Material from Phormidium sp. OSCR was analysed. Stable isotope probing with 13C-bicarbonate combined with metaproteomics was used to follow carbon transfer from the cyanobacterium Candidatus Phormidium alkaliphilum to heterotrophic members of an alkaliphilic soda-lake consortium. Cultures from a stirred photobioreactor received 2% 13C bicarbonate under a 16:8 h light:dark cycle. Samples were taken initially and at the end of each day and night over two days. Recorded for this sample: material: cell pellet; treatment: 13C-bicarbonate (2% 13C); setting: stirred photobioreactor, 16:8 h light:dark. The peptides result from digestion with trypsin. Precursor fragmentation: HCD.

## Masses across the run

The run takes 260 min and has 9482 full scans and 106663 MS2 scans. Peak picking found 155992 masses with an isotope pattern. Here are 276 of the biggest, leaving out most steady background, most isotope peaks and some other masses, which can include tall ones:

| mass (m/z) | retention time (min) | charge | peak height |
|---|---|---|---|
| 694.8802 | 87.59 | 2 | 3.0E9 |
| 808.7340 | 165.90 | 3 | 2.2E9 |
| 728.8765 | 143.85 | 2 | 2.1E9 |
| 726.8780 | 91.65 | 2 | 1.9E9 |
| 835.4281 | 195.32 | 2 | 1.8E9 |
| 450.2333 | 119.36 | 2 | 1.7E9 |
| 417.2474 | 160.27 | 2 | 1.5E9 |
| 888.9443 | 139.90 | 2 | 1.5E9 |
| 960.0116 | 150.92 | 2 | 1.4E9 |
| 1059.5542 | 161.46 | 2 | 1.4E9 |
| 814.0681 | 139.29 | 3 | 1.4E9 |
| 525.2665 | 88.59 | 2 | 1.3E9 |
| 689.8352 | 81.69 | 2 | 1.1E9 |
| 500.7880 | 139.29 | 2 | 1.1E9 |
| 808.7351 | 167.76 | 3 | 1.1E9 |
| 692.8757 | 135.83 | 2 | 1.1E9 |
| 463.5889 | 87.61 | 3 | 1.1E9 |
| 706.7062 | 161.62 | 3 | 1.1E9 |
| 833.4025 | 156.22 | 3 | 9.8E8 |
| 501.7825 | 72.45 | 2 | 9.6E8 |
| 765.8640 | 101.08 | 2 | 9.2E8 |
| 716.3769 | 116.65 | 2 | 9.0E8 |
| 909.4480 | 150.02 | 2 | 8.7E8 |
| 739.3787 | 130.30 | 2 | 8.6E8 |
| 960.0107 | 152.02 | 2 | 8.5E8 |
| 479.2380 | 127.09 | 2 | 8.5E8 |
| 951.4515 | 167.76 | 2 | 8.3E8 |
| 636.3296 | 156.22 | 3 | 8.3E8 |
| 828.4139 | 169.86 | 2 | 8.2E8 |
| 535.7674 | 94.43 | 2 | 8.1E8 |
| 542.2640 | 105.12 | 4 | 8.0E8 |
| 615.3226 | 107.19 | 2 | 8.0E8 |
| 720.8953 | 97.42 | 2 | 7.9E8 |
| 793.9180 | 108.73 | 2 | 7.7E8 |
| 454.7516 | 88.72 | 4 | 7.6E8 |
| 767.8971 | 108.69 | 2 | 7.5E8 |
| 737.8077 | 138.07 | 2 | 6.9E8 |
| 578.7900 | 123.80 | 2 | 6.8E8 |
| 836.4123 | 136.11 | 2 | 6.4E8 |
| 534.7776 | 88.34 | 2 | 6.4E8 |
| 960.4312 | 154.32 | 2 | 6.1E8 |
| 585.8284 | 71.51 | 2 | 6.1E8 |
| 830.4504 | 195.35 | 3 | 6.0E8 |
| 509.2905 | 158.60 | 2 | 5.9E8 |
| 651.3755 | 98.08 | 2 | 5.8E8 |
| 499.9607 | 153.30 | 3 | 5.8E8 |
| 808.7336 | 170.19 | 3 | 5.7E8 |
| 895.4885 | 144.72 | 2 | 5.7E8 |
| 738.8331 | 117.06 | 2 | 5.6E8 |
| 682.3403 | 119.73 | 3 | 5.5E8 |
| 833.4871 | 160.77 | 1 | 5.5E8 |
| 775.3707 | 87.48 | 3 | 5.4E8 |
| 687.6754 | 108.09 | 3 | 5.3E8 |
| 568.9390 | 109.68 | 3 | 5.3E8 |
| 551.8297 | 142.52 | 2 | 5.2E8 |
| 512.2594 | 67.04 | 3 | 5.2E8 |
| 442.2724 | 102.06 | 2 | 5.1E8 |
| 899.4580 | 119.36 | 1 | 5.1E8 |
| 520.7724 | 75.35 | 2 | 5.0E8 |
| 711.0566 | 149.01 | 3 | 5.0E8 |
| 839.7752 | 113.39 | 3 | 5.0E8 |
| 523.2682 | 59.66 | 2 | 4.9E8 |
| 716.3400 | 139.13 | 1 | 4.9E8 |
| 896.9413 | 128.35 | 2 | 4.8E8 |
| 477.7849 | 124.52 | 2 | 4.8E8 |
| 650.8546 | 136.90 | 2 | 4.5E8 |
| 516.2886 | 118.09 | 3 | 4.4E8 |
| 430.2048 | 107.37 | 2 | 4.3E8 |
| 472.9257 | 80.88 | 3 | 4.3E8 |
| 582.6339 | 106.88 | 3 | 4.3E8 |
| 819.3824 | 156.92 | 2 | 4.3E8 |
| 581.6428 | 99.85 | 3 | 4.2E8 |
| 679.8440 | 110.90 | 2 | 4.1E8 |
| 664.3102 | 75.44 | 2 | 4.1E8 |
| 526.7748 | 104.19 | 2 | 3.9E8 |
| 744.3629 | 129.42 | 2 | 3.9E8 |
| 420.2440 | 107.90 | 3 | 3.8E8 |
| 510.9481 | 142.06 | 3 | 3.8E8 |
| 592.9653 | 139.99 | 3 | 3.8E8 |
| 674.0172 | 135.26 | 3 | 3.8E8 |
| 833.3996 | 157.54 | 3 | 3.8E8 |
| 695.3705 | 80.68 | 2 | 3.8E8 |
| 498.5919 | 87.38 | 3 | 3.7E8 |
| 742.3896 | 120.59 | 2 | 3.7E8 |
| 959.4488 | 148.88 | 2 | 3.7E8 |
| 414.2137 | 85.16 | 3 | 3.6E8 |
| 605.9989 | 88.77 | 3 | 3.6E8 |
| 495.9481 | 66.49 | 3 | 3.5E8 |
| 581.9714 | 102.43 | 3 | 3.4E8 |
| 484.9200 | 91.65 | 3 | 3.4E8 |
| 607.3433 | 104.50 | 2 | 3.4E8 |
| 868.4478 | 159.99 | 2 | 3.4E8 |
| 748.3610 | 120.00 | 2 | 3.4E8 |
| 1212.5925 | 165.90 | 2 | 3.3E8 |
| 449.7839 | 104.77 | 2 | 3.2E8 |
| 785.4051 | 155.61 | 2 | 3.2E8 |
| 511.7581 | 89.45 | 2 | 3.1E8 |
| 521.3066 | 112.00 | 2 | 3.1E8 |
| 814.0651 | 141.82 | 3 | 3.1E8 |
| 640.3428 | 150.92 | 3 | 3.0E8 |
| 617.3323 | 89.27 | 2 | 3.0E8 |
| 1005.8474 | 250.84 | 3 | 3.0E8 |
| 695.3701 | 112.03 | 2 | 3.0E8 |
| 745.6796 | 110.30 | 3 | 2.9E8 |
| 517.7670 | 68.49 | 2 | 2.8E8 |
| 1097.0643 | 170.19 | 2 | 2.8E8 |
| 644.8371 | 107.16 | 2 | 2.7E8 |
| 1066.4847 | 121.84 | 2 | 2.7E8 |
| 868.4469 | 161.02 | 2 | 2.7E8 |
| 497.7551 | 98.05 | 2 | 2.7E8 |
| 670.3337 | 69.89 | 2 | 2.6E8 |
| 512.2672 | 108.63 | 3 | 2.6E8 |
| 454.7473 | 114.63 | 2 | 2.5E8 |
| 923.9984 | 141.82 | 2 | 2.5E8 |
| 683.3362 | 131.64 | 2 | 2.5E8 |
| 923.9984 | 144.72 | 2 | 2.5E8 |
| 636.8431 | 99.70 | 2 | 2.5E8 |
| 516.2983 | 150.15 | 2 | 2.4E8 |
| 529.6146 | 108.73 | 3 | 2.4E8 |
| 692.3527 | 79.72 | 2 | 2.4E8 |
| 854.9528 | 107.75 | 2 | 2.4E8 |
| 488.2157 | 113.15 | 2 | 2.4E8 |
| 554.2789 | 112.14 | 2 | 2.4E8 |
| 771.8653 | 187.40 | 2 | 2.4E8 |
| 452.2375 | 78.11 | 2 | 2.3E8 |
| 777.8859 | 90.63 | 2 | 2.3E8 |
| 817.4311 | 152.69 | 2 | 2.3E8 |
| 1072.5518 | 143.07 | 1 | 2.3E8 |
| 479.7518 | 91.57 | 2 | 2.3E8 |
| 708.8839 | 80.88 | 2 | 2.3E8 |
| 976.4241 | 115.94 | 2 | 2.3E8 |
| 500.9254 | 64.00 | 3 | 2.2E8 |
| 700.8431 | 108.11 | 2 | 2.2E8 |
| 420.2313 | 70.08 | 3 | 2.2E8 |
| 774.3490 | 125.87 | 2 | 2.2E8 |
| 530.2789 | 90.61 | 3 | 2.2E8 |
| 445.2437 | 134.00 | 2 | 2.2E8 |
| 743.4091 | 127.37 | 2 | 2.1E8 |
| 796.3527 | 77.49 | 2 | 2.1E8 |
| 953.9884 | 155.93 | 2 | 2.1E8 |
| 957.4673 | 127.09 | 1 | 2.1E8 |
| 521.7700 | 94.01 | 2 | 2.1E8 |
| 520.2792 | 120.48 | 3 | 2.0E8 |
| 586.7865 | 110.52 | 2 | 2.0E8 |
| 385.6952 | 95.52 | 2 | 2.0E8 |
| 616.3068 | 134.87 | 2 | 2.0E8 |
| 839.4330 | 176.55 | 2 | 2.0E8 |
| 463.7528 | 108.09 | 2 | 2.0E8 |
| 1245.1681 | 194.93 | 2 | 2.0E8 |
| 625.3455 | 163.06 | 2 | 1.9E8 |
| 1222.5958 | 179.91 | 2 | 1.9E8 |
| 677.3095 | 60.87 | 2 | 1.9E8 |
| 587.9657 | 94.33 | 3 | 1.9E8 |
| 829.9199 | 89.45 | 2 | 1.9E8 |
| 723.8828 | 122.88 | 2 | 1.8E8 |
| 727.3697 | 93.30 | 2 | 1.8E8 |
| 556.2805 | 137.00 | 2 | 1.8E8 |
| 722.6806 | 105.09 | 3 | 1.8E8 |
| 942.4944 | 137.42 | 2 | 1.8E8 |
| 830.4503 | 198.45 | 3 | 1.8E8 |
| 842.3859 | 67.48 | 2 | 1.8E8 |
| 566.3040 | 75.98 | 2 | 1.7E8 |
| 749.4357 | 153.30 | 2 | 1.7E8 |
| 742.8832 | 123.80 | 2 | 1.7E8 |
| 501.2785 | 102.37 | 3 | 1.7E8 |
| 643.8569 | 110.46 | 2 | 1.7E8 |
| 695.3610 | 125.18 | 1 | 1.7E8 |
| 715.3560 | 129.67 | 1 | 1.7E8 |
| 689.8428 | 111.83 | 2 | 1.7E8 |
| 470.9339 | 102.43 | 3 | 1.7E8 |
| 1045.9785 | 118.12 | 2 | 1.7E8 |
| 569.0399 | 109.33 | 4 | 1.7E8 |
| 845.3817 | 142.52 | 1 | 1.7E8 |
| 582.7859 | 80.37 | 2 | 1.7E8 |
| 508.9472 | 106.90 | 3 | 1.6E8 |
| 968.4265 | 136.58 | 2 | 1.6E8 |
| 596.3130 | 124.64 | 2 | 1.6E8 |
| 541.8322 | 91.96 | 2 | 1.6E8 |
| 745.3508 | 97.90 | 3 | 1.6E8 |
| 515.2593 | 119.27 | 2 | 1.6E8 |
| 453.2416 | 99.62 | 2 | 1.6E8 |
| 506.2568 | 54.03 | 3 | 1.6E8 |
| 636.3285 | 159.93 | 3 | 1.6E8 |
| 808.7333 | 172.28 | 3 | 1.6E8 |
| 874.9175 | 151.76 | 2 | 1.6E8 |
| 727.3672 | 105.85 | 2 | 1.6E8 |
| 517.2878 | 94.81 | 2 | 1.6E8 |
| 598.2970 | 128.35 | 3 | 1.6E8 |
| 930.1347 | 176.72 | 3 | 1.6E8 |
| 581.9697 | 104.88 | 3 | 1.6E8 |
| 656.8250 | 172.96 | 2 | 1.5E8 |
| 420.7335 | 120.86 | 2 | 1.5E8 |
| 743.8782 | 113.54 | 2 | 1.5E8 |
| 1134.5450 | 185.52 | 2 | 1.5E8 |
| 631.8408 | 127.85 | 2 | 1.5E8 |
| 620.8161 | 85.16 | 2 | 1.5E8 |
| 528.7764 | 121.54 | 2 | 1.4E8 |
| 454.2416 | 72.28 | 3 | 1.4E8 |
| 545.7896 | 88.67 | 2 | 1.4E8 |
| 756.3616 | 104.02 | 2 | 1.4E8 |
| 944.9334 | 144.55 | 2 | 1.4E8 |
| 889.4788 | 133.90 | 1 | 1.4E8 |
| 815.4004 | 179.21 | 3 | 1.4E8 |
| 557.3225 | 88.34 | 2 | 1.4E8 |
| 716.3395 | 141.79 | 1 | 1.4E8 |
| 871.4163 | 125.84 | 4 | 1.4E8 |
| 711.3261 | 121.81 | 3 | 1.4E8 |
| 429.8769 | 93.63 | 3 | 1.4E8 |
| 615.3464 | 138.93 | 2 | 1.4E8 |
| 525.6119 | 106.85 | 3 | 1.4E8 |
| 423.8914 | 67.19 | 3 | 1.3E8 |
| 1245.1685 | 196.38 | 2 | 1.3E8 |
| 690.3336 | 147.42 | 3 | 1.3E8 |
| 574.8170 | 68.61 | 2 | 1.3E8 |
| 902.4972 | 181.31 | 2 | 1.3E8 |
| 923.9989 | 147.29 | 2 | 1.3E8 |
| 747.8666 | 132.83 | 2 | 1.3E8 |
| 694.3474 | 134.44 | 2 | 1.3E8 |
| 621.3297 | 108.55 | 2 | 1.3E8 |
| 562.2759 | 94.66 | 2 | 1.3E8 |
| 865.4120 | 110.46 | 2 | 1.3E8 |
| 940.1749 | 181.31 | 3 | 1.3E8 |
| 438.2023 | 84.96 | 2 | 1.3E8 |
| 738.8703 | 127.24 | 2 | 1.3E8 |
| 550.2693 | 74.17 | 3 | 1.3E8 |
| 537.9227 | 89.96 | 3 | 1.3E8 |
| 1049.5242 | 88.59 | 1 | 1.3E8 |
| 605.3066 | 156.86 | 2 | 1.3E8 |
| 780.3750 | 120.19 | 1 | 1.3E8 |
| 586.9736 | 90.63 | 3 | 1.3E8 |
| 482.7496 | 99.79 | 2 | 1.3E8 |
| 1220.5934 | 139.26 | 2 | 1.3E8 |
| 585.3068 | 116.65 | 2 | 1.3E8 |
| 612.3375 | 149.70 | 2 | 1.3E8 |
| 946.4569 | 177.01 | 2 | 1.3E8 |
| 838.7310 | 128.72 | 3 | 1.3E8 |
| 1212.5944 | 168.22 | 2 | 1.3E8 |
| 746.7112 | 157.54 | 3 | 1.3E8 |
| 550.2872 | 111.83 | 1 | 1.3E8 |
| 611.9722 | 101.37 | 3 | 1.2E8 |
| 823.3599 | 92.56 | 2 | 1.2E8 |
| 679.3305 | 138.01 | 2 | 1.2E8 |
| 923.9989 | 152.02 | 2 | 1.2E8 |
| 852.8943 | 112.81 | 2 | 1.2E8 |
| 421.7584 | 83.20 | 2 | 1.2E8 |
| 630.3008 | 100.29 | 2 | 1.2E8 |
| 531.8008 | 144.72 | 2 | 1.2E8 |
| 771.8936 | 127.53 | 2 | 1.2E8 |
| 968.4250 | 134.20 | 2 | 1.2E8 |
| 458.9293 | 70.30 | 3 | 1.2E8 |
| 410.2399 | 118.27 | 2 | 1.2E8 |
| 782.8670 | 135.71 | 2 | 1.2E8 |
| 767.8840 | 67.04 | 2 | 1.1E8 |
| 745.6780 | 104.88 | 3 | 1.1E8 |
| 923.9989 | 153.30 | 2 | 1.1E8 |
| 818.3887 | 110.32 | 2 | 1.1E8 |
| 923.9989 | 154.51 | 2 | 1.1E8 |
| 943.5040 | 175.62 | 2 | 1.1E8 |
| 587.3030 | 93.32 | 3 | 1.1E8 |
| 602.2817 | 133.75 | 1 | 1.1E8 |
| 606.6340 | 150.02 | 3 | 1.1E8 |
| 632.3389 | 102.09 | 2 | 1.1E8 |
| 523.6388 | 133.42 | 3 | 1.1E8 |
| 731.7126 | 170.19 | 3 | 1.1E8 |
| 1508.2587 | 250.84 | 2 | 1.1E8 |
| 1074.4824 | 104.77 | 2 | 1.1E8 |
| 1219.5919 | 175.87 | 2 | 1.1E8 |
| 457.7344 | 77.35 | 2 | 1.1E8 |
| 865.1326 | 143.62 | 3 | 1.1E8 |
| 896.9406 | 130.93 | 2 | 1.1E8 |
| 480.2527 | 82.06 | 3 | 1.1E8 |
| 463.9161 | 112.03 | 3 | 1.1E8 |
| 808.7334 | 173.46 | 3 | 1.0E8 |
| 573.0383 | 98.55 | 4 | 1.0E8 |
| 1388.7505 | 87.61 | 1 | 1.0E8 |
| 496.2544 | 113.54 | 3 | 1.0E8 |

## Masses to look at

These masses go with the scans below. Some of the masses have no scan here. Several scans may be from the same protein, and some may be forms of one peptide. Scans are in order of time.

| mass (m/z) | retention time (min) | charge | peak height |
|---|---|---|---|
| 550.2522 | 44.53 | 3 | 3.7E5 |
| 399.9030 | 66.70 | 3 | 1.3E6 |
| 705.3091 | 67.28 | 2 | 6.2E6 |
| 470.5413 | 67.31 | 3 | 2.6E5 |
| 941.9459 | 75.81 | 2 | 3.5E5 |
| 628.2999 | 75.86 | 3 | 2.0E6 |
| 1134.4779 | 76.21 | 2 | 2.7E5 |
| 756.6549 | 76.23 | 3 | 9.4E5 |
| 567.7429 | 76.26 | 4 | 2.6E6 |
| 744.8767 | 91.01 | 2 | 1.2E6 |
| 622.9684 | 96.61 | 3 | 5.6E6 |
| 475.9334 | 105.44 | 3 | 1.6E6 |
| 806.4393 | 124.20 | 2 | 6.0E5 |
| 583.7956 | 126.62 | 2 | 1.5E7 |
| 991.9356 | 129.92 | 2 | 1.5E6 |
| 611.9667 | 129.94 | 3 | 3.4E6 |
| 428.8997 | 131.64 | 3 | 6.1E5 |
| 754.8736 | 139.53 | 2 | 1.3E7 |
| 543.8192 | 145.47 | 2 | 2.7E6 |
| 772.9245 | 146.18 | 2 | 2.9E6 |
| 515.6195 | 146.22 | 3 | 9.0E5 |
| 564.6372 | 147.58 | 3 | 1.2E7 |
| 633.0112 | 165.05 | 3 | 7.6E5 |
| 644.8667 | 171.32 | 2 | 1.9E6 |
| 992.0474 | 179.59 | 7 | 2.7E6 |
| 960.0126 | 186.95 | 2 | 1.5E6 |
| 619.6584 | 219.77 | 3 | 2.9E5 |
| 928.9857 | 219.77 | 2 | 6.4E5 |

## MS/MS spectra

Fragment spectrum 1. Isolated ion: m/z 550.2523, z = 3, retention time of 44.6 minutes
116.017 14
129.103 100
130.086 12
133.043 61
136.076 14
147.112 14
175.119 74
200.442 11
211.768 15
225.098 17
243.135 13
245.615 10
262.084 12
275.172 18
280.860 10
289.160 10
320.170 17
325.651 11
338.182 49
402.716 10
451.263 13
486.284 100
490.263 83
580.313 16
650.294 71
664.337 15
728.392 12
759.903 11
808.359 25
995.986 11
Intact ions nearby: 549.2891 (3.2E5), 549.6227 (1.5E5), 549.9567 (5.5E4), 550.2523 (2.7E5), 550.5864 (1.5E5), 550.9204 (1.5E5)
Candidate peptides:
1) ISHLETC(cam)GTC(cam)GGTGAK | 99%
Peak labels:
147.112	y_1 +K
275.172	y_3 +GA
490.263	y_6 +GGT
650.294	y_7 +C(cam)
325.651	y_7^2
808.359	y_9 +GT
338.182	b_3 +ISH
451.263	b_4 +L
580.313	b_5 +E
129.103	y_1-H2O
130.086	y_1-NH3
320.170	b_3-H2O
133.043	imm(C(cam))

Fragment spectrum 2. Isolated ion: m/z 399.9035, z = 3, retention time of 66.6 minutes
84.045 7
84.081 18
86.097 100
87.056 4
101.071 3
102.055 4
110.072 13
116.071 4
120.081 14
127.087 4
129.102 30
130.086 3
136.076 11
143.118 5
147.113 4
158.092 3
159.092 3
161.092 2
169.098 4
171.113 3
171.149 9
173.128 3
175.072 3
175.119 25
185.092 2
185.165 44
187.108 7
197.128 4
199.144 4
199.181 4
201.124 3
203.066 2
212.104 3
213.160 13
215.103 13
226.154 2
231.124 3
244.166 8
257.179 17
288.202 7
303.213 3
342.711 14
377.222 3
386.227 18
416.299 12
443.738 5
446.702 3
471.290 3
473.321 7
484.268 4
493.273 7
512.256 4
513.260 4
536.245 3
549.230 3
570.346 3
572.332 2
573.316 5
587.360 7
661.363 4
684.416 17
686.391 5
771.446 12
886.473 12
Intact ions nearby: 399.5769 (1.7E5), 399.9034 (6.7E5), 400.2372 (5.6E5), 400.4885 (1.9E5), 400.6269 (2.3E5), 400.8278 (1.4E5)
Candidate peptides:
1) IVVDSPNGLKR | 99%
Peak labels:
175.119	y_1 +R
303.213	y_2 +K
416.299	y_3 +L
473.321	y_4 +G
587.360	y_5 +N
684.416	y_6 +P
342.711	y_6^2
771.446	y_7 +S
386.227	y_7^2
886.473	y_8 +D
443.738	y_8^2
493.273	y_9^2 +V
213.160	b_2 +IV
158.092	y_1-NH3
377.222	y_7-H2O^2
484.268	y_9-H2O^2
185.165	a_2
143.118	internal GL-CO
171.113	internal GL
171.149	internal VV-CO
175.072	internal DS-CO
185.092	internal SP
187.108	internal VD-CO
199.144	internal VV
203.066	internal DS
212.104	internal PN
215.103	internal VD
84.081	imm(K-NH3)
86.097	imm(L/I)
87.056	imm(N)

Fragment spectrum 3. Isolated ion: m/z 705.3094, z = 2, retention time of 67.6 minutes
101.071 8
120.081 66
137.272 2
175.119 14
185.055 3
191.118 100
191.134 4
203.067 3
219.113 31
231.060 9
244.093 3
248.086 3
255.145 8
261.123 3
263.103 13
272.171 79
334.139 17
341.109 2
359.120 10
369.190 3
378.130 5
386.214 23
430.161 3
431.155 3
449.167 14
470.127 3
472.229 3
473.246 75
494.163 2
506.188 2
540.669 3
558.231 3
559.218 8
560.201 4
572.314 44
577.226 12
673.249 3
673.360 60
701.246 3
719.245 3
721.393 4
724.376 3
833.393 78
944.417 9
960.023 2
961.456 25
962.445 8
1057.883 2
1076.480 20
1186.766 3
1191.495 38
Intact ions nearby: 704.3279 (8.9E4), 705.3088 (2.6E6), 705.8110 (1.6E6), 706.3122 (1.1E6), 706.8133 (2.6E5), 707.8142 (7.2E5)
Candidate peptides:
1) AFDDQC(cam)TVSNPR | 99%
Peak labels:
175.119	y_1 +R
272.171	y_2 +P
386.214	y_3 +N
473.246	y_4 +S
572.314	y_5 +V
673.360	y_6 +T
833.393	y_7 +C(cam)
961.456	y_8 +Q
1076.480	y_9 +D
1191.495	y_10 +D
219.113	b_2 +AF
334.139	b_3 +D
449.167	b_4 +D
577.226	b_5 +Q
255.145	y_2-NH3
369.190	y_3-NH3
944.417	y_8-NH3
472.229	y_8-H2O^2
431.155	b_4-H2O
559.218	b_5-H2O
560.201	b_5-NH3
719.245	b_6-H2O
191.118	a_2
203.067	internal DD-CO
231.060	internal DD
244.093	internal DQ
263.103	internal FD
359.120	internal DDQ
378.130	internal FDD
506.188	internal FDDQ
101.071	imm(Q)
120.081	imm(F)

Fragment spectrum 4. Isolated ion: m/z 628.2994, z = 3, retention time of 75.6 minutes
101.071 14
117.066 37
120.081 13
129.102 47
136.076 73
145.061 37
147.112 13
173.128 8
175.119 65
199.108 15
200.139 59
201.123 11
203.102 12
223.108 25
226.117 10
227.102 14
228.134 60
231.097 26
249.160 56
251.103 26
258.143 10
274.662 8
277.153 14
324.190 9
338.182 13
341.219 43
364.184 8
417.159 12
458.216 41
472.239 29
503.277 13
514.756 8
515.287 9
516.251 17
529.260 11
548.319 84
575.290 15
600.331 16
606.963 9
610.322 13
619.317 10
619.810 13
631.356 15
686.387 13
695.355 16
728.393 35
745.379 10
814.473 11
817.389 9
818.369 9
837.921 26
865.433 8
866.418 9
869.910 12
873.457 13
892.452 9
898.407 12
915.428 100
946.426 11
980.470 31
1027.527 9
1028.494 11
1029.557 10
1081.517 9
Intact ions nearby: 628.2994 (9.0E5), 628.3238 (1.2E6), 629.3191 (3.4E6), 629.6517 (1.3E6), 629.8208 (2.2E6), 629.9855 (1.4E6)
Candidate peptides:
1) SGGGTRPGFEGGQM(ox)PLYR | 90%
Peak labels:
175.119	y_1 +R
338.182	y_2 +Y
548.319	y_4 +PL
274.662	y_4^2
695.355	y_5 +M(ox)
869.910	y_16^2
145.061	b_2 +SG
516.251	b_6
817.389	b_9 +PGF
946.426	b_10 +E
631.356	y_5-CH4SO
873.457	y_8-CH4SO
837.921	y_16-CH4SO^2
117.066	a_2
606.963	prec-CH4SO^3
101.071	imm(Q)
120.081	imm(F)
136.076	imm(Y)

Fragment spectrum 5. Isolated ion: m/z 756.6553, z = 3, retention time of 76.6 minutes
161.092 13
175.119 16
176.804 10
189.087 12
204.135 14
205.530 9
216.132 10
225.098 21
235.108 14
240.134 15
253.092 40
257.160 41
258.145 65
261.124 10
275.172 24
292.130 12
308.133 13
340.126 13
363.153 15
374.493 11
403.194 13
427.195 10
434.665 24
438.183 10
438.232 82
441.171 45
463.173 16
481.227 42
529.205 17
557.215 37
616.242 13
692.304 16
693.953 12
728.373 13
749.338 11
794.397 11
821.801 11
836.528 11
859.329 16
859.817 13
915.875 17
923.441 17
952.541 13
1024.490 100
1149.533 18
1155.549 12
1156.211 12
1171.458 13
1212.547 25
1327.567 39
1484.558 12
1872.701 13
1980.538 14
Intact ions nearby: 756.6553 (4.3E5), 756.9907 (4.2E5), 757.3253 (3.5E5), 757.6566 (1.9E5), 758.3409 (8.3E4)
Candidate peptides:
1) TSHDFESHDGMTEENLYQK | 99%
Peak labels:
275.172	y_2 +QK
438.232	y_3 +Y
794.397	y_6 +ENL
923.441	y_7 +E
1024.490	y_8 +T
1155.549	y_9 +M
1212.547	y_10 +G
1327.567	y_11 +D
189.087	b_2 +TS
441.171	b_4 +HD
557.215	b_10^2
859.329	b_15^2
915.875	b_16^2 +L
257.160	y_2-H2O
258.145	y_2-NH3
308.133	b_3-H2O
161.092	a_2
225.098	internal SH
253.092	internal HD
292.130	internal YQ
340.126	internal SHD
529.205	internal HDFE

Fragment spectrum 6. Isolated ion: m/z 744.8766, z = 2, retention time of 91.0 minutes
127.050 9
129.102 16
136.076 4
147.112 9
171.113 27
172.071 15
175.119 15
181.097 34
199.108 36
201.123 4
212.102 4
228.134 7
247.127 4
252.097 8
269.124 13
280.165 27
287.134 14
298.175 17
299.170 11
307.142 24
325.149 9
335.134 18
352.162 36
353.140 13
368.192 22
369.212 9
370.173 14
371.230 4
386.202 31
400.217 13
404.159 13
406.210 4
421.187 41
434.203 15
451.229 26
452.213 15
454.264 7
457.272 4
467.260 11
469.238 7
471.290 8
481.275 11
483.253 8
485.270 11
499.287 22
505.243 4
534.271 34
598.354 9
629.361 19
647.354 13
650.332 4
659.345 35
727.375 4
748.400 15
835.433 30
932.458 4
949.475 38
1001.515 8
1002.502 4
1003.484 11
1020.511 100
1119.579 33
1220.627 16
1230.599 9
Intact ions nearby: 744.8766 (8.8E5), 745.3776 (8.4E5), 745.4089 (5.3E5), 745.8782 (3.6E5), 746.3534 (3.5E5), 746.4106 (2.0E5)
Candidate peptides:
1) GNPTVANSTLLNC(cam)K | 99%
Peak labels:
147.112	y_1 +K
307.142	y_2 +C(cam)
421.187	y_3 +N
534.271	y_4 +L
647.354	y_5 +L
748.400	y_6 +T
835.433	y_7 +S
949.475	y_8 +N
1020.511	y_9 +A
1119.579	y_10 +V
1220.627	y_11 +T
659.345	y_12^2 +P
172.071	b_2 +GN
269.124	b_3 +P
370.173	b_4 +T
469.238	b_5 +V
129.102	y_1-H2O
404.159	y_3-NH3
932.458	y_8-NH3
1002.502	y_9-H2O
1003.484	y_9-NH3
650.332	y_12-H2O^2
252.097	b_3-NH3
352.162	b_4-H2O
451.229	b_5-H2O
452.213	b_5-NH3
171.113	internal VA
181.097	internal PT-H2O
199.108	internal PT
201.123	internal TV
212.102	internal NP
228.134	internal LN
280.165	internal PTV-H2O
298.175	internal PTV
369.212	internal PTVA
386.202	internal TVAN
483.253	internal PTVAN

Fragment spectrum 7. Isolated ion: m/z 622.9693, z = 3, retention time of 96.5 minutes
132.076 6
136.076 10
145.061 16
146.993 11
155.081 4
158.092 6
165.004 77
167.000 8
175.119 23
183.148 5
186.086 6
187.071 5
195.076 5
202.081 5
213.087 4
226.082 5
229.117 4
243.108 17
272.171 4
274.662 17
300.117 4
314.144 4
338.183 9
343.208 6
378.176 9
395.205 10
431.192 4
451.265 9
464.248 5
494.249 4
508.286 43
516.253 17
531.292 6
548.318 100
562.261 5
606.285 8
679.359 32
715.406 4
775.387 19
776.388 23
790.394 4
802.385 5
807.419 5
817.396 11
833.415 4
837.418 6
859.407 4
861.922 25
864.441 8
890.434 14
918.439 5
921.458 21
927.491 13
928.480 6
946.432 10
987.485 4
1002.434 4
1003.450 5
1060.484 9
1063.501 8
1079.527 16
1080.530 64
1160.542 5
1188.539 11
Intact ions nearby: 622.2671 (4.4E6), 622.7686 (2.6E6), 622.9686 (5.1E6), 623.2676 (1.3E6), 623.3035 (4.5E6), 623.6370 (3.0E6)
Against scan 4, the neutral mass is about 15.99 Da lighter. The peaks in common include scan 4's b_2, b_6, b_9, b_10, y_1, y_2, y_4 and y_4^2. Moved by the same mass, divided by the ion's charge: scan 4's y_5 to 679.359, y_16^2 to 861.922.
Candidate peptides:
1) SGGGTRPGFEGGQMPLYR | 99%
Peak labels:
175.119	y_1 +R
338.183	y_2 +Y
451.265	y_3 +L
548.318	y_4 +P
274.662	y_4^2
679.359	y_5 +M
807.419	y_6 +Q
864.441	y_7 +G
921.458	y_8 +G
833.415	y_15^2
861.922	y_16^2 +G
890.434	y_17^2 +G
145.061	b_2 +SG
202.081	b_3 +G
516.253	b_6 +GTR
817.396	b_9 +PGF
946.432	b_10 +E
1003.450	b_11 +G
1060.484	b_12 +G
1188.539	b_13 +Q
158.092	y_1-NH3
531.292	y_4-NH3
790.394	y_6-NH3
918.439	a_10
1160.542	a_13
155.081	internal PG
186.086	internal GQ
187.071	internal EG
243.108	internal GGQ
431.192	internal PGFE
136.076	imm(Y)

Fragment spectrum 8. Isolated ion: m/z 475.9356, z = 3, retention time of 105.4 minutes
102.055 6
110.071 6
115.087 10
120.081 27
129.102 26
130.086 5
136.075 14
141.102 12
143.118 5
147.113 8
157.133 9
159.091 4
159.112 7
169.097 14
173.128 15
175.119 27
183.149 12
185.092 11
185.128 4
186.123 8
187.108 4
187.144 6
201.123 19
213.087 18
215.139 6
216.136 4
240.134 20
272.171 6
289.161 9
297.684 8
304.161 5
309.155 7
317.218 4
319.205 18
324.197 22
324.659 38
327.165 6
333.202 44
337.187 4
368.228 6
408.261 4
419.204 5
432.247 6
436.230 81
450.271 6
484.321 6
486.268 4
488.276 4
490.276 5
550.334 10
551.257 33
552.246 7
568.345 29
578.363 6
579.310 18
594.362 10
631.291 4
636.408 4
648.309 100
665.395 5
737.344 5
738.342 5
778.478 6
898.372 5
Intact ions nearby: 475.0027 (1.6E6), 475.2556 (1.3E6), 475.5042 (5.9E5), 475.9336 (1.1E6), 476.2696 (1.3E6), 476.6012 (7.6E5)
Candidate peptides:
1) LSKPAAPIPDFGGR | 99%
Peak labels:
175.119	y_1 +R
289.161	y_3 +GG
436.230	y_4 +F
551.257	y_5 +D
648.309	y_6 +P
324.659	y_6^2
201.123	b_2 +LS
568.345	b_6
665.395	b_7 +P
333.202	b_7^2
778.478	b_8 +I
419.204	y_4-NH3
408.261	b_4-H2O
550.334	b_6-H2O
324.197	b_7-H2O^2
173.128	a_2
141.102	internal PA-CO
169.097	internal PA
185.092	internal PD-CO
213.087	internal PD
216.136	internal SK
240.134	internal PAA
337.187	internal PAAP
368.228	internal KPAA
450.271	internal PAAPI
120.081	imm(F)

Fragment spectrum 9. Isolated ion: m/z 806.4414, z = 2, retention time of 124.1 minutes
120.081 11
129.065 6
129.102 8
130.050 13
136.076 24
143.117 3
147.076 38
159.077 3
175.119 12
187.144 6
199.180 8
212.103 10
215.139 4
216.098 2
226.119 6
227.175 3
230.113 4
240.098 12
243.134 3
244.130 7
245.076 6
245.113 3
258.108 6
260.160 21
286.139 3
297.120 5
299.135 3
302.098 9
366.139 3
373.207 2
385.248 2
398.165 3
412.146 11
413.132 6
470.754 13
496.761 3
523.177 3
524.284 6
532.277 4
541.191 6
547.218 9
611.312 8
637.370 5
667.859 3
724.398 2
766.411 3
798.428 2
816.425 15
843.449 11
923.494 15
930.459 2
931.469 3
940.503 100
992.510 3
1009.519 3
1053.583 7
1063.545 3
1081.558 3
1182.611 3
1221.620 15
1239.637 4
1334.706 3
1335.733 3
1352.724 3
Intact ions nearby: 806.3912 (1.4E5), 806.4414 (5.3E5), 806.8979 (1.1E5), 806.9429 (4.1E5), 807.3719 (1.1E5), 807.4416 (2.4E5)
Candidate peptides:
1) TITHALSQASAGTLIQ | 99%
Peak labels:
147.076	y_1 +Q
260.160	y_2 +I
215.139	b_2 +TI
524.284	b_5 +THA
637.370	b_6 +L
724.398	b_7 +S
923.494	b_9 +QA
1081.558	b_11 +SA
1239.637	b_13 +GT
1352.724	b_14 +L
129.065	y_1-H2O
130.050	y_1-NH3
243.134	y_2-NH3
992.510	b_10-H2O
496.761	b_10-H2O^2
1063.545	b_11-H2O
532.277	b_11-H2O^2
1221.620	b_13-H2O
611.312	b_13-H2O^2
1334.706	b_14-H2O
667.859	b_14-H2O^2
187.144	a_2
212.103	internal ASA-H2O
216.098	internal SAG
230.113	internal ASA

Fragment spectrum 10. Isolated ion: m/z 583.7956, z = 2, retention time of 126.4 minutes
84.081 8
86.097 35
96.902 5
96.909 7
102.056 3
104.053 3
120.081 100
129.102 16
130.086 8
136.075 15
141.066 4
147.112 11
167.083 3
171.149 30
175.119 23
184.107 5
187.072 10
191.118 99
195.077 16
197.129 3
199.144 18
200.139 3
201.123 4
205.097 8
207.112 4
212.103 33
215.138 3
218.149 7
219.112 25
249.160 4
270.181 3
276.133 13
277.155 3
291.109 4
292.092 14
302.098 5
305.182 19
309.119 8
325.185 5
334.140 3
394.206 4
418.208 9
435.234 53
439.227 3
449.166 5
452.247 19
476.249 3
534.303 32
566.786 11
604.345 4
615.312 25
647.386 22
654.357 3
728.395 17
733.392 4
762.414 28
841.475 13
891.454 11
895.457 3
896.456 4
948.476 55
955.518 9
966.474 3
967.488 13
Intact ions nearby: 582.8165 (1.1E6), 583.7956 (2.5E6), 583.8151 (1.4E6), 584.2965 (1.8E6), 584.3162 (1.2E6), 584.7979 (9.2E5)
Candidate peptides:
1) AFGEDIVPYR | 99%
Peak labels:
175.119	y_1 +R
435.234	y_3 +PY
534.303	y_4 +V
647.386	y_5 +I
762.414	y_6 +D
891.454	y_7 +E
948.476	y_8 +G
219.112	b_2 +AF
276.133	b_3 +G
418.208	y_3-NH3
191.118	a_2
187.072	internal GE
197.129	internal VP
205.097	internal FG
302.098	internal GED
334.140	internal FGE
449.166	internal FGED
86.097	imm(L/I)
102.056	imm(E)
120.081	imm(F)
136.075	imm(Y)

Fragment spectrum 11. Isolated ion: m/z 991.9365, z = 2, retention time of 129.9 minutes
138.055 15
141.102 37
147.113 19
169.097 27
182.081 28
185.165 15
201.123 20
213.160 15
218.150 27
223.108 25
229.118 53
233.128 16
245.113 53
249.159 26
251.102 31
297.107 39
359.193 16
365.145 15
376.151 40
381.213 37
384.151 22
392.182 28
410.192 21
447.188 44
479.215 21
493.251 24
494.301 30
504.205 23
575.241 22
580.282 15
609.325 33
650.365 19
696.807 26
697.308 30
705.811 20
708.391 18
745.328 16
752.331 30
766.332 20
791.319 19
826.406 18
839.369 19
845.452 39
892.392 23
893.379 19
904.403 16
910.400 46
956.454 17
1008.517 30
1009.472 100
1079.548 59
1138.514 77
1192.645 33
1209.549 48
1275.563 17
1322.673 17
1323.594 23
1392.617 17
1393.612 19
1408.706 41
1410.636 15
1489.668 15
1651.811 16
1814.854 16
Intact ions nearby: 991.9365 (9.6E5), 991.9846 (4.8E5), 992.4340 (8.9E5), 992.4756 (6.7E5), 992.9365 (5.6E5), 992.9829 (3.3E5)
Candidate peptides:
1) ANHGLSGDSAVEANSYLDY | 99%
Peak labels:
182.081	y_1 +Y
297.107	y_2 +D
410.192	y_3 +L
493.251	b_5
580.282	b_6 +S
752.331	b_8 +GD
839.369	b_9 +S
910.400	b_10 +A
1009.472	b_11 +V
1138.514	b_12 +E
1209.549	b_13 +A
1323.594	b_14 +N
1410.636	b_15 +S
705.811	b_15^2
392.182	y_3-H2O
892.392	b_10-H2O
893.379	b_10-NH3
447.188	b_10-NH3^2
1392.617	b_15-H2O
1393.612	b_15-NH3
696.807	b_15-H2O^2
697.308	b_15-NH3^2
201.123	internal LS
223.108	internal SY-CO
229.118	internal VE
251.102	internal SY
365.145	internal NSY
479.215	internal SYLD

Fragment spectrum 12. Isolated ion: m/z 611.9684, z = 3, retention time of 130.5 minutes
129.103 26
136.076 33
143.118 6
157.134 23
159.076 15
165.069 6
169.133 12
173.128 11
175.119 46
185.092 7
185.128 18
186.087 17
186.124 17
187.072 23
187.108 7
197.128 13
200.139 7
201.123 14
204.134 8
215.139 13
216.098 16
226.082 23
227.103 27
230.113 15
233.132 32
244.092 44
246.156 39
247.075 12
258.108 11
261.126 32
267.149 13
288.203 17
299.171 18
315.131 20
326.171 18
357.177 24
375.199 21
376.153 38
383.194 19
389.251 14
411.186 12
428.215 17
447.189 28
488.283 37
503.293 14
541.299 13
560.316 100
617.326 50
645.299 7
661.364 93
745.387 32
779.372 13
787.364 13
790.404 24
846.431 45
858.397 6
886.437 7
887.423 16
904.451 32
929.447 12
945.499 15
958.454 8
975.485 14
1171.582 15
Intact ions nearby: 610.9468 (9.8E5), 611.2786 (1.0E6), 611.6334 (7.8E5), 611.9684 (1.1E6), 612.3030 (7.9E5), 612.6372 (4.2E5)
Candidate peptides:
1) GAFGGSVSPEVTQEIEAR | 99%
Peak labels:
175.119	y_1 +R
246.156	y_2 +A
375.199	y_3 +E
488.283	y_4 +I
617.326	y_5 +E
745.387	y_6 +Q
846.431	y_7 +T
945.499	y_8 +V
645.299	b_8-H2O
326.171	internal PEV
Probably co-isolated: LANELMDAANETGNTIR [z=3] - b_2 185.128, y_2 288.203, b_3 299.171, y_3 389.251, b_4 428.215, y_4 503.293, b_5 541.299, y_5 560.316, y_6 661.364, b_7 787.364, y_7 790.404, b_8 858.397, y_8 904.451, y_9 975.485

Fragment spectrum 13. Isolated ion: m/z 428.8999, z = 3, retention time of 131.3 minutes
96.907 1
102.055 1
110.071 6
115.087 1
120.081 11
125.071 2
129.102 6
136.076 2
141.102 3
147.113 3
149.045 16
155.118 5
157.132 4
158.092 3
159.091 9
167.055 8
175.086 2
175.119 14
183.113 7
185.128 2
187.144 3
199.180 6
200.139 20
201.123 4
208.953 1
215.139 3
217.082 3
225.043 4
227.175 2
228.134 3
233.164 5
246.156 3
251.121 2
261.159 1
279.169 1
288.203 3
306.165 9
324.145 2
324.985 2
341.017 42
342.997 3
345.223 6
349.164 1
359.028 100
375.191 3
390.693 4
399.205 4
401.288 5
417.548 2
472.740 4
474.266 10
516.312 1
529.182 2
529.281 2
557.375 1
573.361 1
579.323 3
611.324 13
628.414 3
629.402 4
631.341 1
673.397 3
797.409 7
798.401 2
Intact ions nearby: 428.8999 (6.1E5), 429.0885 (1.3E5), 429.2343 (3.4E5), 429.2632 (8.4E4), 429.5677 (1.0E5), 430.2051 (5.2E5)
Candidate peptides:
1) NLLFWHEVAR | 99%
Peak labels:
175.119	y_1 +R
246.156	y_2 +A
345.223	y_3 +V
474.266	y_4 +E
611.324	y_5 +H
306.165	y_5^2
797.409	y_6 +W
399.205	y_6^2
472.740	y_7^2 +F
529.281	y_8^2 +L
228.134	b_2 +NL
158.092	y_1-NH3
390.693	y_6-NH3^2
200.139	a_2
102.055	imm(E)
110.071	imm(H)
120.081	imm(F)
159.091	imm(W)

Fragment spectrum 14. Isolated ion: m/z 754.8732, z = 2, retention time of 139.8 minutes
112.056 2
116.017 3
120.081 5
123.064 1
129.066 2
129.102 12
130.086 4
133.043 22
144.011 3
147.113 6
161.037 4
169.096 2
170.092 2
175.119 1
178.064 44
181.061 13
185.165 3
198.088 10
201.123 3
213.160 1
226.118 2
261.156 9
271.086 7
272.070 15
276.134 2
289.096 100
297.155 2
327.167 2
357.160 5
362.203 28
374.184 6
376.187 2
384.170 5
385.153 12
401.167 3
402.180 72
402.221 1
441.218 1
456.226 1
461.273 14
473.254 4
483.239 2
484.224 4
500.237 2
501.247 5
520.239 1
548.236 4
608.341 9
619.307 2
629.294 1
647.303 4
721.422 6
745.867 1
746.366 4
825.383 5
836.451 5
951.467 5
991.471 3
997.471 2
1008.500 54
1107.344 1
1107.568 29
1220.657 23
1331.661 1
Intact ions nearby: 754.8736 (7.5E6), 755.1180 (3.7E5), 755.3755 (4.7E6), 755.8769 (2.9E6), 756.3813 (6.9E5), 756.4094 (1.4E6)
Candidate peptides:
1) C(cam)QLVGDDLFVTNK | 99%
Peak labels:
147.113	y_1 +K
261.156	y_2 +N
362.203	y_3 +T
461.273	y_4 +V
608.341	y_5 +F
721.422	y_6 +L
836.451	y_7 +D
1008.500	y_9 +GD
1107.568	y_10 +V
1220.657	y_11 +L
289.096	b_2 +C(cam)Q
402.180	b_3 +L
501.247	b_4 +V
129.102	y_1-H2O
130.086	y_1-NH3
991.471	y_9-NH3
271.086	b_2-H2O
272.070	b_2-NH3
384.170	b_3-H2O
385.153	b_3-NH3
483.239	b_4-H2O
484.224	b_4-NH3
133.043	a_1
374.184	a_3
473.254	a_4
745.867	prec-H2O^2
746.366	prec-NH3^2
185.165	internal LV-CO
201.123	internal VT
213.160	internal LV
376.187	internal DLF
401.167	internal GDDL
120.081	imm(F)

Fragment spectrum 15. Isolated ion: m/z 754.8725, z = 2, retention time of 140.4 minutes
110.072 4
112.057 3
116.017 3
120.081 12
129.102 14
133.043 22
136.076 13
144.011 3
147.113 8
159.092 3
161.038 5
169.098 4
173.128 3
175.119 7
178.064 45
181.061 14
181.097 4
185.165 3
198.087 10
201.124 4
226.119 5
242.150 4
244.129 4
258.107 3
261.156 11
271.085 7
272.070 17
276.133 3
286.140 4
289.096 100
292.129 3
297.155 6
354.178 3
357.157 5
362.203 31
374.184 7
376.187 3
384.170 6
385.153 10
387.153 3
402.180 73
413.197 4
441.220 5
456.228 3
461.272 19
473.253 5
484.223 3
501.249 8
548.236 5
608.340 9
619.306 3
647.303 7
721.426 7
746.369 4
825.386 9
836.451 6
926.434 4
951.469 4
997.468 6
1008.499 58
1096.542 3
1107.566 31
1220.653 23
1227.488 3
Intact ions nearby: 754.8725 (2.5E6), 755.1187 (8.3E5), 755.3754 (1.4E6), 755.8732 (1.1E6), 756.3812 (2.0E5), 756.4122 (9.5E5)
Same precursor as scan 14. The peaks in common include that scan's y_3, y_4, y_5, y_6, y_7, y_9, y_10 and y_11.
Candidate peptides:
1) C(cam)QLVGDDLFVTNK | 99%
Peak labels:
147.113	y_1 +K
261.156	y_2 +N
362.203	y_3 +T
461.272	y_4 +V
608.340	y_5 +F
721.426	y_6 +L
836.451	y_7 +D
951.469	y_8 +D
1008.499	y_9 +G
1107.566	y_10 +V
1220.653	y_11 +L
289.096	b_2 +C(cam)Q
402.180	b_3 +L
501.249	b_4 +V
129.102	y_1-H2O
244.129	y_2-NH3
271.085	b_2-H2O
272.070	b_2-NH3
384.170	b_3-H2O
385.153	b_3-NH3
484.223	b_4-NH3
133.043	a_1
374.184	a_3
473.253	a_4
173.128	internal VT-CO
201.124	internal VT
242.150	internal QL
376.187	internal DLF
387.153	internal VGDD
120.081	imm(F)

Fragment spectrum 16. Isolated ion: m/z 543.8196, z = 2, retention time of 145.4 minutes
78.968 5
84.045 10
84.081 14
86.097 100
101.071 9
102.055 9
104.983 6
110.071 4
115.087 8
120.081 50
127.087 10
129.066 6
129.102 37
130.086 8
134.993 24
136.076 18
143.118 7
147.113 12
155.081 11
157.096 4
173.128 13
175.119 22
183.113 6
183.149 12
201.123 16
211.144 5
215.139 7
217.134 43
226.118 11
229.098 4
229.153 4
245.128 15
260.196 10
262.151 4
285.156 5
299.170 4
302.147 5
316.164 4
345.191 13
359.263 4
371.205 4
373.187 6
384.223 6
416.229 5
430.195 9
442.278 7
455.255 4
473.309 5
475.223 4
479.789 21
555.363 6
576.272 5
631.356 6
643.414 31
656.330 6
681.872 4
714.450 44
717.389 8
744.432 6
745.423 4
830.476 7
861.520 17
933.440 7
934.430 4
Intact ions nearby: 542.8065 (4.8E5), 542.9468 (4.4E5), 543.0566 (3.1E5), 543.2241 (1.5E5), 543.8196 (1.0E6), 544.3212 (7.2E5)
Candidate peptides:
1) AGPFAGLNVLK | 99%
Peak labels:
147.113	y_1 +K
260.196	y_2 +L
359.263	y_3 +V
473.309	y_4 +N
643.414	y_6 +GL
714.450	y_7 +A
861.520	y_8 +F
479.789	y_9^2 +P
129.066	b_2 +AG
226.118	b_3 +P
373.187	b_4 +F
129.102	y_1-H2O
130.086	y_1-NH3
101.071	a_2
345.191	a_4
127.087	internal GP-CO
155.081	internal GP
217.134	internal PF-CO
245.128	internal PF
285.156	internal GLN
302.147	internal GPF
316.164	internal PFA
384.223	internal GLNV
84.081	imm(K-NH3)
86.097	imm(L/I)
120.081	imm(F)

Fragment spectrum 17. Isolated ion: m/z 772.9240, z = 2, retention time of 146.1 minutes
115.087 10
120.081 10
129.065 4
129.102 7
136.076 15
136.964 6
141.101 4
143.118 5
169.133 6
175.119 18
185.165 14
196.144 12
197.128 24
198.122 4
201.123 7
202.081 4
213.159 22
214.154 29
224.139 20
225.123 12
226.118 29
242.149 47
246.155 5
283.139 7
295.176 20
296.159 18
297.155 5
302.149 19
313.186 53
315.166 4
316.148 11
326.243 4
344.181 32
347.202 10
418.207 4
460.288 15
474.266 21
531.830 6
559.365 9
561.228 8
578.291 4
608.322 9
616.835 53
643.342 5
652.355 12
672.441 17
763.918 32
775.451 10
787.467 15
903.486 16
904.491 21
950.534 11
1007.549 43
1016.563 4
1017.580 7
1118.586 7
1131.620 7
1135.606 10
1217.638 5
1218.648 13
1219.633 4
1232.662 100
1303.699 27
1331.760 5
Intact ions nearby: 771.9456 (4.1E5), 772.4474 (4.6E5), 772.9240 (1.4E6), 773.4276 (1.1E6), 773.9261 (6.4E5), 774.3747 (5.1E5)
Candidate peptides:
1) QLAPQGYDLVLTAR | 99%
Peak labels:
175.119	y_1 +R
246.155	y_2 +A
347.202	y_3 +T
460.288	y_4 +L
672.441	y_6 +LV
787.467	y_7 +D
950.534	y_8 +Y
1007.549	y_9 +G
1135.606	y_10 +Q
1232.662	y_11 +P
616.835	y_11^2
1303.699	y_12 +A
652.355	y_12^2
242.149	b_2 +QL
313.186	b_3 +A
1118.586	y_10-NH3
608.322	y_11-NH3^2
643.342	y_12-H2O^2
224.139	b_2-H2O
225.123	b_2-NH3
295.176	b_3-H2O
296.159	b_3-NH3
578.291	b_6-NH3
214.154	a_2
763.918	prec-H2O^2
185.165	internal LV-CO
198.122	internal PQ-CO
213.159	internal LV
226.118	internal PQ
283.139	internal PQG
297.155	internal APQ
326.243	internal LVL
561.228	internal PQGYD
136.076	imm(Y)

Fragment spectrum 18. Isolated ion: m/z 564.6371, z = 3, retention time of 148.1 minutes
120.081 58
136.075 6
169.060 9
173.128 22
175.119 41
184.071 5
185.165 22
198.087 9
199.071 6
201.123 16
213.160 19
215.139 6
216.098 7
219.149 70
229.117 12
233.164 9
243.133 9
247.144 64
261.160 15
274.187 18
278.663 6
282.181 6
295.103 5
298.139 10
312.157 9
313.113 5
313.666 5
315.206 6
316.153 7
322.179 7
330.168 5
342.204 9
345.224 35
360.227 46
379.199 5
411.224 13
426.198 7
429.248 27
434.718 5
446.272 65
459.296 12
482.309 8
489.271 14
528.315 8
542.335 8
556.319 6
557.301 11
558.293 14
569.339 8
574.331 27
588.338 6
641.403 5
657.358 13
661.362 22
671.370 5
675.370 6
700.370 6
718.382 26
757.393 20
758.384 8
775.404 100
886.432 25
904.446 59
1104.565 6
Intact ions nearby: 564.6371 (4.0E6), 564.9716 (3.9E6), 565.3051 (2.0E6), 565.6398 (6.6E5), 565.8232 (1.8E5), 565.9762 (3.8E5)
Candidate peptides: unidentified

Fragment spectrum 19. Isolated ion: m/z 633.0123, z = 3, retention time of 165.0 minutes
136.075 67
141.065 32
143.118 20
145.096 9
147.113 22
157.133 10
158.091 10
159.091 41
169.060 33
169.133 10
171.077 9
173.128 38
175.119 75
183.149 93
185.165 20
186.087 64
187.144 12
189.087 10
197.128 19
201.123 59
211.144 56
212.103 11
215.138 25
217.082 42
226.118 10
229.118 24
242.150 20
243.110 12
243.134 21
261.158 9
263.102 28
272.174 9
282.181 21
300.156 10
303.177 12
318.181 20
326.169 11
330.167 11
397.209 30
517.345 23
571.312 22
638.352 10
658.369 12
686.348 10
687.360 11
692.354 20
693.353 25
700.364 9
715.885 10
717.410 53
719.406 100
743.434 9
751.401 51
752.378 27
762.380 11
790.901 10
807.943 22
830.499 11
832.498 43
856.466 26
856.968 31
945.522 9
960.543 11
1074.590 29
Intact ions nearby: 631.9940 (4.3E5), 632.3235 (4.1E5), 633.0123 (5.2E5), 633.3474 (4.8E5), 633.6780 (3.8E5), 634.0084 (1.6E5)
Candidate peptides:
1) ANPLADLQNQISDTLKR | 99%
Peak labels:
175.119	y_1 +R
517.345	y_4 +TLK
719.406	y_6 +SD
960.543	y_8 +QI
1074.590	y_9 +N
658.369	y_11^2 +LQ
715.885	y_12^2 +D
751.401	y_13^2 +A
807.943	y_14^2 +L
856.466	y_15^2 +P
571.312	y_15^3
186.087	b_2 +AN
169.060	b_2-NH3
158.091	a_2
282.181	internal PLA
300.156	internal LAD
330.167	internal DTL
397.209	internal PLAD
638.352	internal PLADLQ
856.968	y_15^2 isotope

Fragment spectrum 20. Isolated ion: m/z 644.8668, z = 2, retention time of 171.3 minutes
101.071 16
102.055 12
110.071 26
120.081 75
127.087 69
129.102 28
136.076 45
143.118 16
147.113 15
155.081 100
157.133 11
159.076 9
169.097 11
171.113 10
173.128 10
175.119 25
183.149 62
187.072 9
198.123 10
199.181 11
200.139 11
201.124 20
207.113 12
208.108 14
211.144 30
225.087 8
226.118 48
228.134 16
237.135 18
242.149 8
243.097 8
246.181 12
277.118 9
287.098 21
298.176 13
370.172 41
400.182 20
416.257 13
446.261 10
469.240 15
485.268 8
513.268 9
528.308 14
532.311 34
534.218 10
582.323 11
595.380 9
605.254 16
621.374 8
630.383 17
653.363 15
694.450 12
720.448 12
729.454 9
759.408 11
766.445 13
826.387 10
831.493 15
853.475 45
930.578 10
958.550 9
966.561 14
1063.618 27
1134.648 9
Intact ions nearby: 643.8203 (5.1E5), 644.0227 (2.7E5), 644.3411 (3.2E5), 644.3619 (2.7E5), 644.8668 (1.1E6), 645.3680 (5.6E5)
Candidate peptides:
1) GPAPLSLALVHVD | 99%
Peak labels:
370.172	y_3 +HVD
469.240	y_4 +V
582.323	y_5 +L
653.363	y_6 +A
766.445	y_7 +L
853.475	y_8 +S
966.561	y_9 +L
1063.618	y_10 +P
532.311	y_10^2
1134.648	y_11 +A
155.081	b_2 +GP
226.118	b_3 +A
208.108	b_3-H2O
127.087	a_2
198.123	a_3
298.176	internal PLS
595.380	internal PLSLAL
110.071	imm(H)

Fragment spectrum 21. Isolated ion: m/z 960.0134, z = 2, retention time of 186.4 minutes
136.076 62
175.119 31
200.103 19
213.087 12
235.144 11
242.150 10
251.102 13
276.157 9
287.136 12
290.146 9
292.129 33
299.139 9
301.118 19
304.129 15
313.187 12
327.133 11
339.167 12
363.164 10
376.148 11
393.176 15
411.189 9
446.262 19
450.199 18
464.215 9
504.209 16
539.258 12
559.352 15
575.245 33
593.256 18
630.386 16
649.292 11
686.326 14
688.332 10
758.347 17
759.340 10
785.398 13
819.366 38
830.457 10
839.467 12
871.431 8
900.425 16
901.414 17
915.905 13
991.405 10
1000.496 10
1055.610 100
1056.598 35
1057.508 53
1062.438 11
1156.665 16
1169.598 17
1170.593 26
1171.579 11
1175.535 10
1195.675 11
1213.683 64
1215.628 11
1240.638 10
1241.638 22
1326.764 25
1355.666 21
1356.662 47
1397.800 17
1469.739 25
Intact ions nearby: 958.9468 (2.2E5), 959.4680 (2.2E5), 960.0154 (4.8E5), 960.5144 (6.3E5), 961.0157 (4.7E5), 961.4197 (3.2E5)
Candidate peptides: none found

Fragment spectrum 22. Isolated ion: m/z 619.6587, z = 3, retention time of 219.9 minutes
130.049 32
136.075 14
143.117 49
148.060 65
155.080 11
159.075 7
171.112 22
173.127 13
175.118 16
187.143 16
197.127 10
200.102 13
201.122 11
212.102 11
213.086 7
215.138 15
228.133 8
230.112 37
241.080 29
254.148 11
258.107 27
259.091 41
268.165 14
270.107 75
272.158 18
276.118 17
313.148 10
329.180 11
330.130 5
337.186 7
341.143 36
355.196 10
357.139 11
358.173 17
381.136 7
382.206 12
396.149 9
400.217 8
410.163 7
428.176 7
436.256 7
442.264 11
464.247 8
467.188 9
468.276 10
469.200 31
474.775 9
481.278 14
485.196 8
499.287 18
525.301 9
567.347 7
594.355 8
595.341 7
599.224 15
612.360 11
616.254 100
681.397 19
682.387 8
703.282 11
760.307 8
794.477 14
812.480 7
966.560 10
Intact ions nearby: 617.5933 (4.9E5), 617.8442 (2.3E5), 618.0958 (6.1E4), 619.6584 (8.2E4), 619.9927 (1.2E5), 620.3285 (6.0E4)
Candidate peptides:
1) GLTQVLSLATLGSPGDAQE | 99%
Peak labels:
148.060	y_1 +E
276.118	y_2 +Q
616.254	y_6
703.282	y_7 +S
760.307	y_8 +G
171.112	b_2 +GL
272.158	b_3 +T
400.217	b_4 +Q
499.287	b_5 +V
612.360	b_6 +L
812.480	b_8 +SL
130.049	y_1-H2O
258.107	y_2-H2O
259.091	y_2-NH3
330.130	y_3-NH3
599.224	y_6-NH3
254.148	b_3-H2O
382.206	b_4-H2O
481.278	b_5-H2O
594.355	b_6-H2O
595.341	b_6-NH3
681.397	b_7-H2O
794.477	b_8-H2O
966.560	b_10-H2O
143.117	a_2
155.080	internal PG
173.127	internal LS-CO
187.143	internal LT-CO
197.127	internal LT-H2O
200.102	internal AQ
201.122	internal LS
212.102	internal TQ-H2O
215.138	internal LT
228.133	internal QV
230.112	internal TQ
270.107	internal PGD
329.180	internal TQV
341.143	internal PGDA
355.196	internal LGSP
357.139	internal SPGD
442.264	internal LTQV
469.200	internal PGDAQ

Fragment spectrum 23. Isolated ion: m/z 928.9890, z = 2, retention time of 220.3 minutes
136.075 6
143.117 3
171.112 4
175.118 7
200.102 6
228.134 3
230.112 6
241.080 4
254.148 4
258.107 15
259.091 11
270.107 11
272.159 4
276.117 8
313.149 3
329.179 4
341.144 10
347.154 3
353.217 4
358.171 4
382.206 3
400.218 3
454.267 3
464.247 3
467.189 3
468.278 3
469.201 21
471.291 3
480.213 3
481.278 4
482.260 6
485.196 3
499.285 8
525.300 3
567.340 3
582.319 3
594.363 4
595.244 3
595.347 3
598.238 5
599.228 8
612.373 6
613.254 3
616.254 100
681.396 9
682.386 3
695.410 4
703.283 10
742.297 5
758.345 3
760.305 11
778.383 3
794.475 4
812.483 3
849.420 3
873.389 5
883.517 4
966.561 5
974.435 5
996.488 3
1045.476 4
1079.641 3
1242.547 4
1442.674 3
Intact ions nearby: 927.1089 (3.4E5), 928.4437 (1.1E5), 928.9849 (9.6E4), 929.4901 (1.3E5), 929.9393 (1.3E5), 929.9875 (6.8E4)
Same neutral mass as scan 22, at another charge and at about the same time. Shared peaks include scan 22's b_4, b_5, b_6, b_8, y_2, y_6, y_7 and y_8.
Candidate peptides:
1) GLTQVLSLATLGSPGDAQE | 90%
Peak labels:
276.117	y_2 +QE
347.154	y_3 +A
616.254	y_6 +PGD
703.283	y_7 +S
760.305	y_8 +G
873.389	y_9 +L
974.435	y_10 +T
1045.476	y_11 +A
171.112	b_2 +GL
272.159	b_3 +T
400.218	b_4 +Q
499.285	b_5 +V
612.373	b_6 +L
812.483	b_8 +SL
883.517	b_9 +A
258.107	y_2-H2O
259.091	y_2-NH3
598.238	y_6-H2O
599.228	y_6-NH3
742.297	y_8-H2O
254.148	b_3-H2O
382.206	b_4-H2O
481.278	b_5-H2O
482.260	b_5-NH3
594.363	b_6-H2O
595.347	b_6-NH3
794.475	b_8-H2O
966.561	b_10-H2O
1079.641	b_11-H2O
143.117	a_2
471.291	a_5
200.102	internal AQ
228.134	internal QV
230.112	internal TQ
270.107	internal PGD
329.179	internal TQV
341.144	internal PGDA
469.201	internal PGDAQ

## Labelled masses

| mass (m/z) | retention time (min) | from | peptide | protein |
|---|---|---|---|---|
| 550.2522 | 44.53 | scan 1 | ISHLETC(cam)GTC(cam)GGTGAK | - |
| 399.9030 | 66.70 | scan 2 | IVVDSPNGLKR | - |
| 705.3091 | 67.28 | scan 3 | AFDDQC(cam)TVSNPR | - |
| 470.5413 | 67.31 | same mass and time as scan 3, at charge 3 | AFDDQC(cam)TVSNPR | - |
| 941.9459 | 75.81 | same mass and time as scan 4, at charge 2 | SGGGTRPGFEGGQM(ox)PLYR | - |
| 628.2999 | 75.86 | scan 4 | SGGGTRPGFEGGQM(ox)PLYR | - |
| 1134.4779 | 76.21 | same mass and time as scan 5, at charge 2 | TSHDFESHDGMTEENLYQK | - |
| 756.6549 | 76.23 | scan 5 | TSHDFESHDGMTEENLYQK | - |
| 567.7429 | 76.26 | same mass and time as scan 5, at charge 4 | TSHDFESHDGMTEENLYQK | - |
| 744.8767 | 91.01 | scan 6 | GNPTVANSTLLNC(cam)K | - |
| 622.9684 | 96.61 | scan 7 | SGGGTRPGFEGGQMPLYR | - |
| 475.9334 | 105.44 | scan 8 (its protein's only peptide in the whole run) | LSKPAAPIPDFGGR | 7,8-dihydroneopterin aldolase (K9VDK6) (rests on one peptide) |
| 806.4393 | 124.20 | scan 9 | TITHALSQASAGTLIQ | - |
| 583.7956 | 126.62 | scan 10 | AFGEDIVPYR | - |
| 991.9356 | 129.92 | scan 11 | ANHGLSGDSAVEANSYLDY | - |
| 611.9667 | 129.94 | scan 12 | GAFGGSVSPEVTQEIEAR | - |
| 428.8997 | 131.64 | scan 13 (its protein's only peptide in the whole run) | NLLFWHEVAR | DUF3318 domain-containing protein (K9VP26) (rests on one peptide) |
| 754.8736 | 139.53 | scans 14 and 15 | C(cam)QLVGDDLFVTNK | - |
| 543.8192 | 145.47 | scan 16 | AGPFAGLNVLK | - |
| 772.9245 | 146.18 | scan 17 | QLAPQGYDLVLTAR | - |
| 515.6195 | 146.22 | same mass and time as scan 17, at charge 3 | QLAPQGYDLVLTAR | - |
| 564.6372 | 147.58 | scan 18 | unassigned | - |
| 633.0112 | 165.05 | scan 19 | ANPLADLQNQISDTLKR | - |
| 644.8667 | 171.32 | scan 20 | GPAPLSLALVHVD | - |
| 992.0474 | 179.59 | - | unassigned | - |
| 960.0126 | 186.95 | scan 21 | unassigned | - |
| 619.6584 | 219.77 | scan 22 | GLTQVLSLATLGSPGDAQE | - |
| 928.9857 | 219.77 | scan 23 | GLTQVLSLATLGSPGDAQE | - |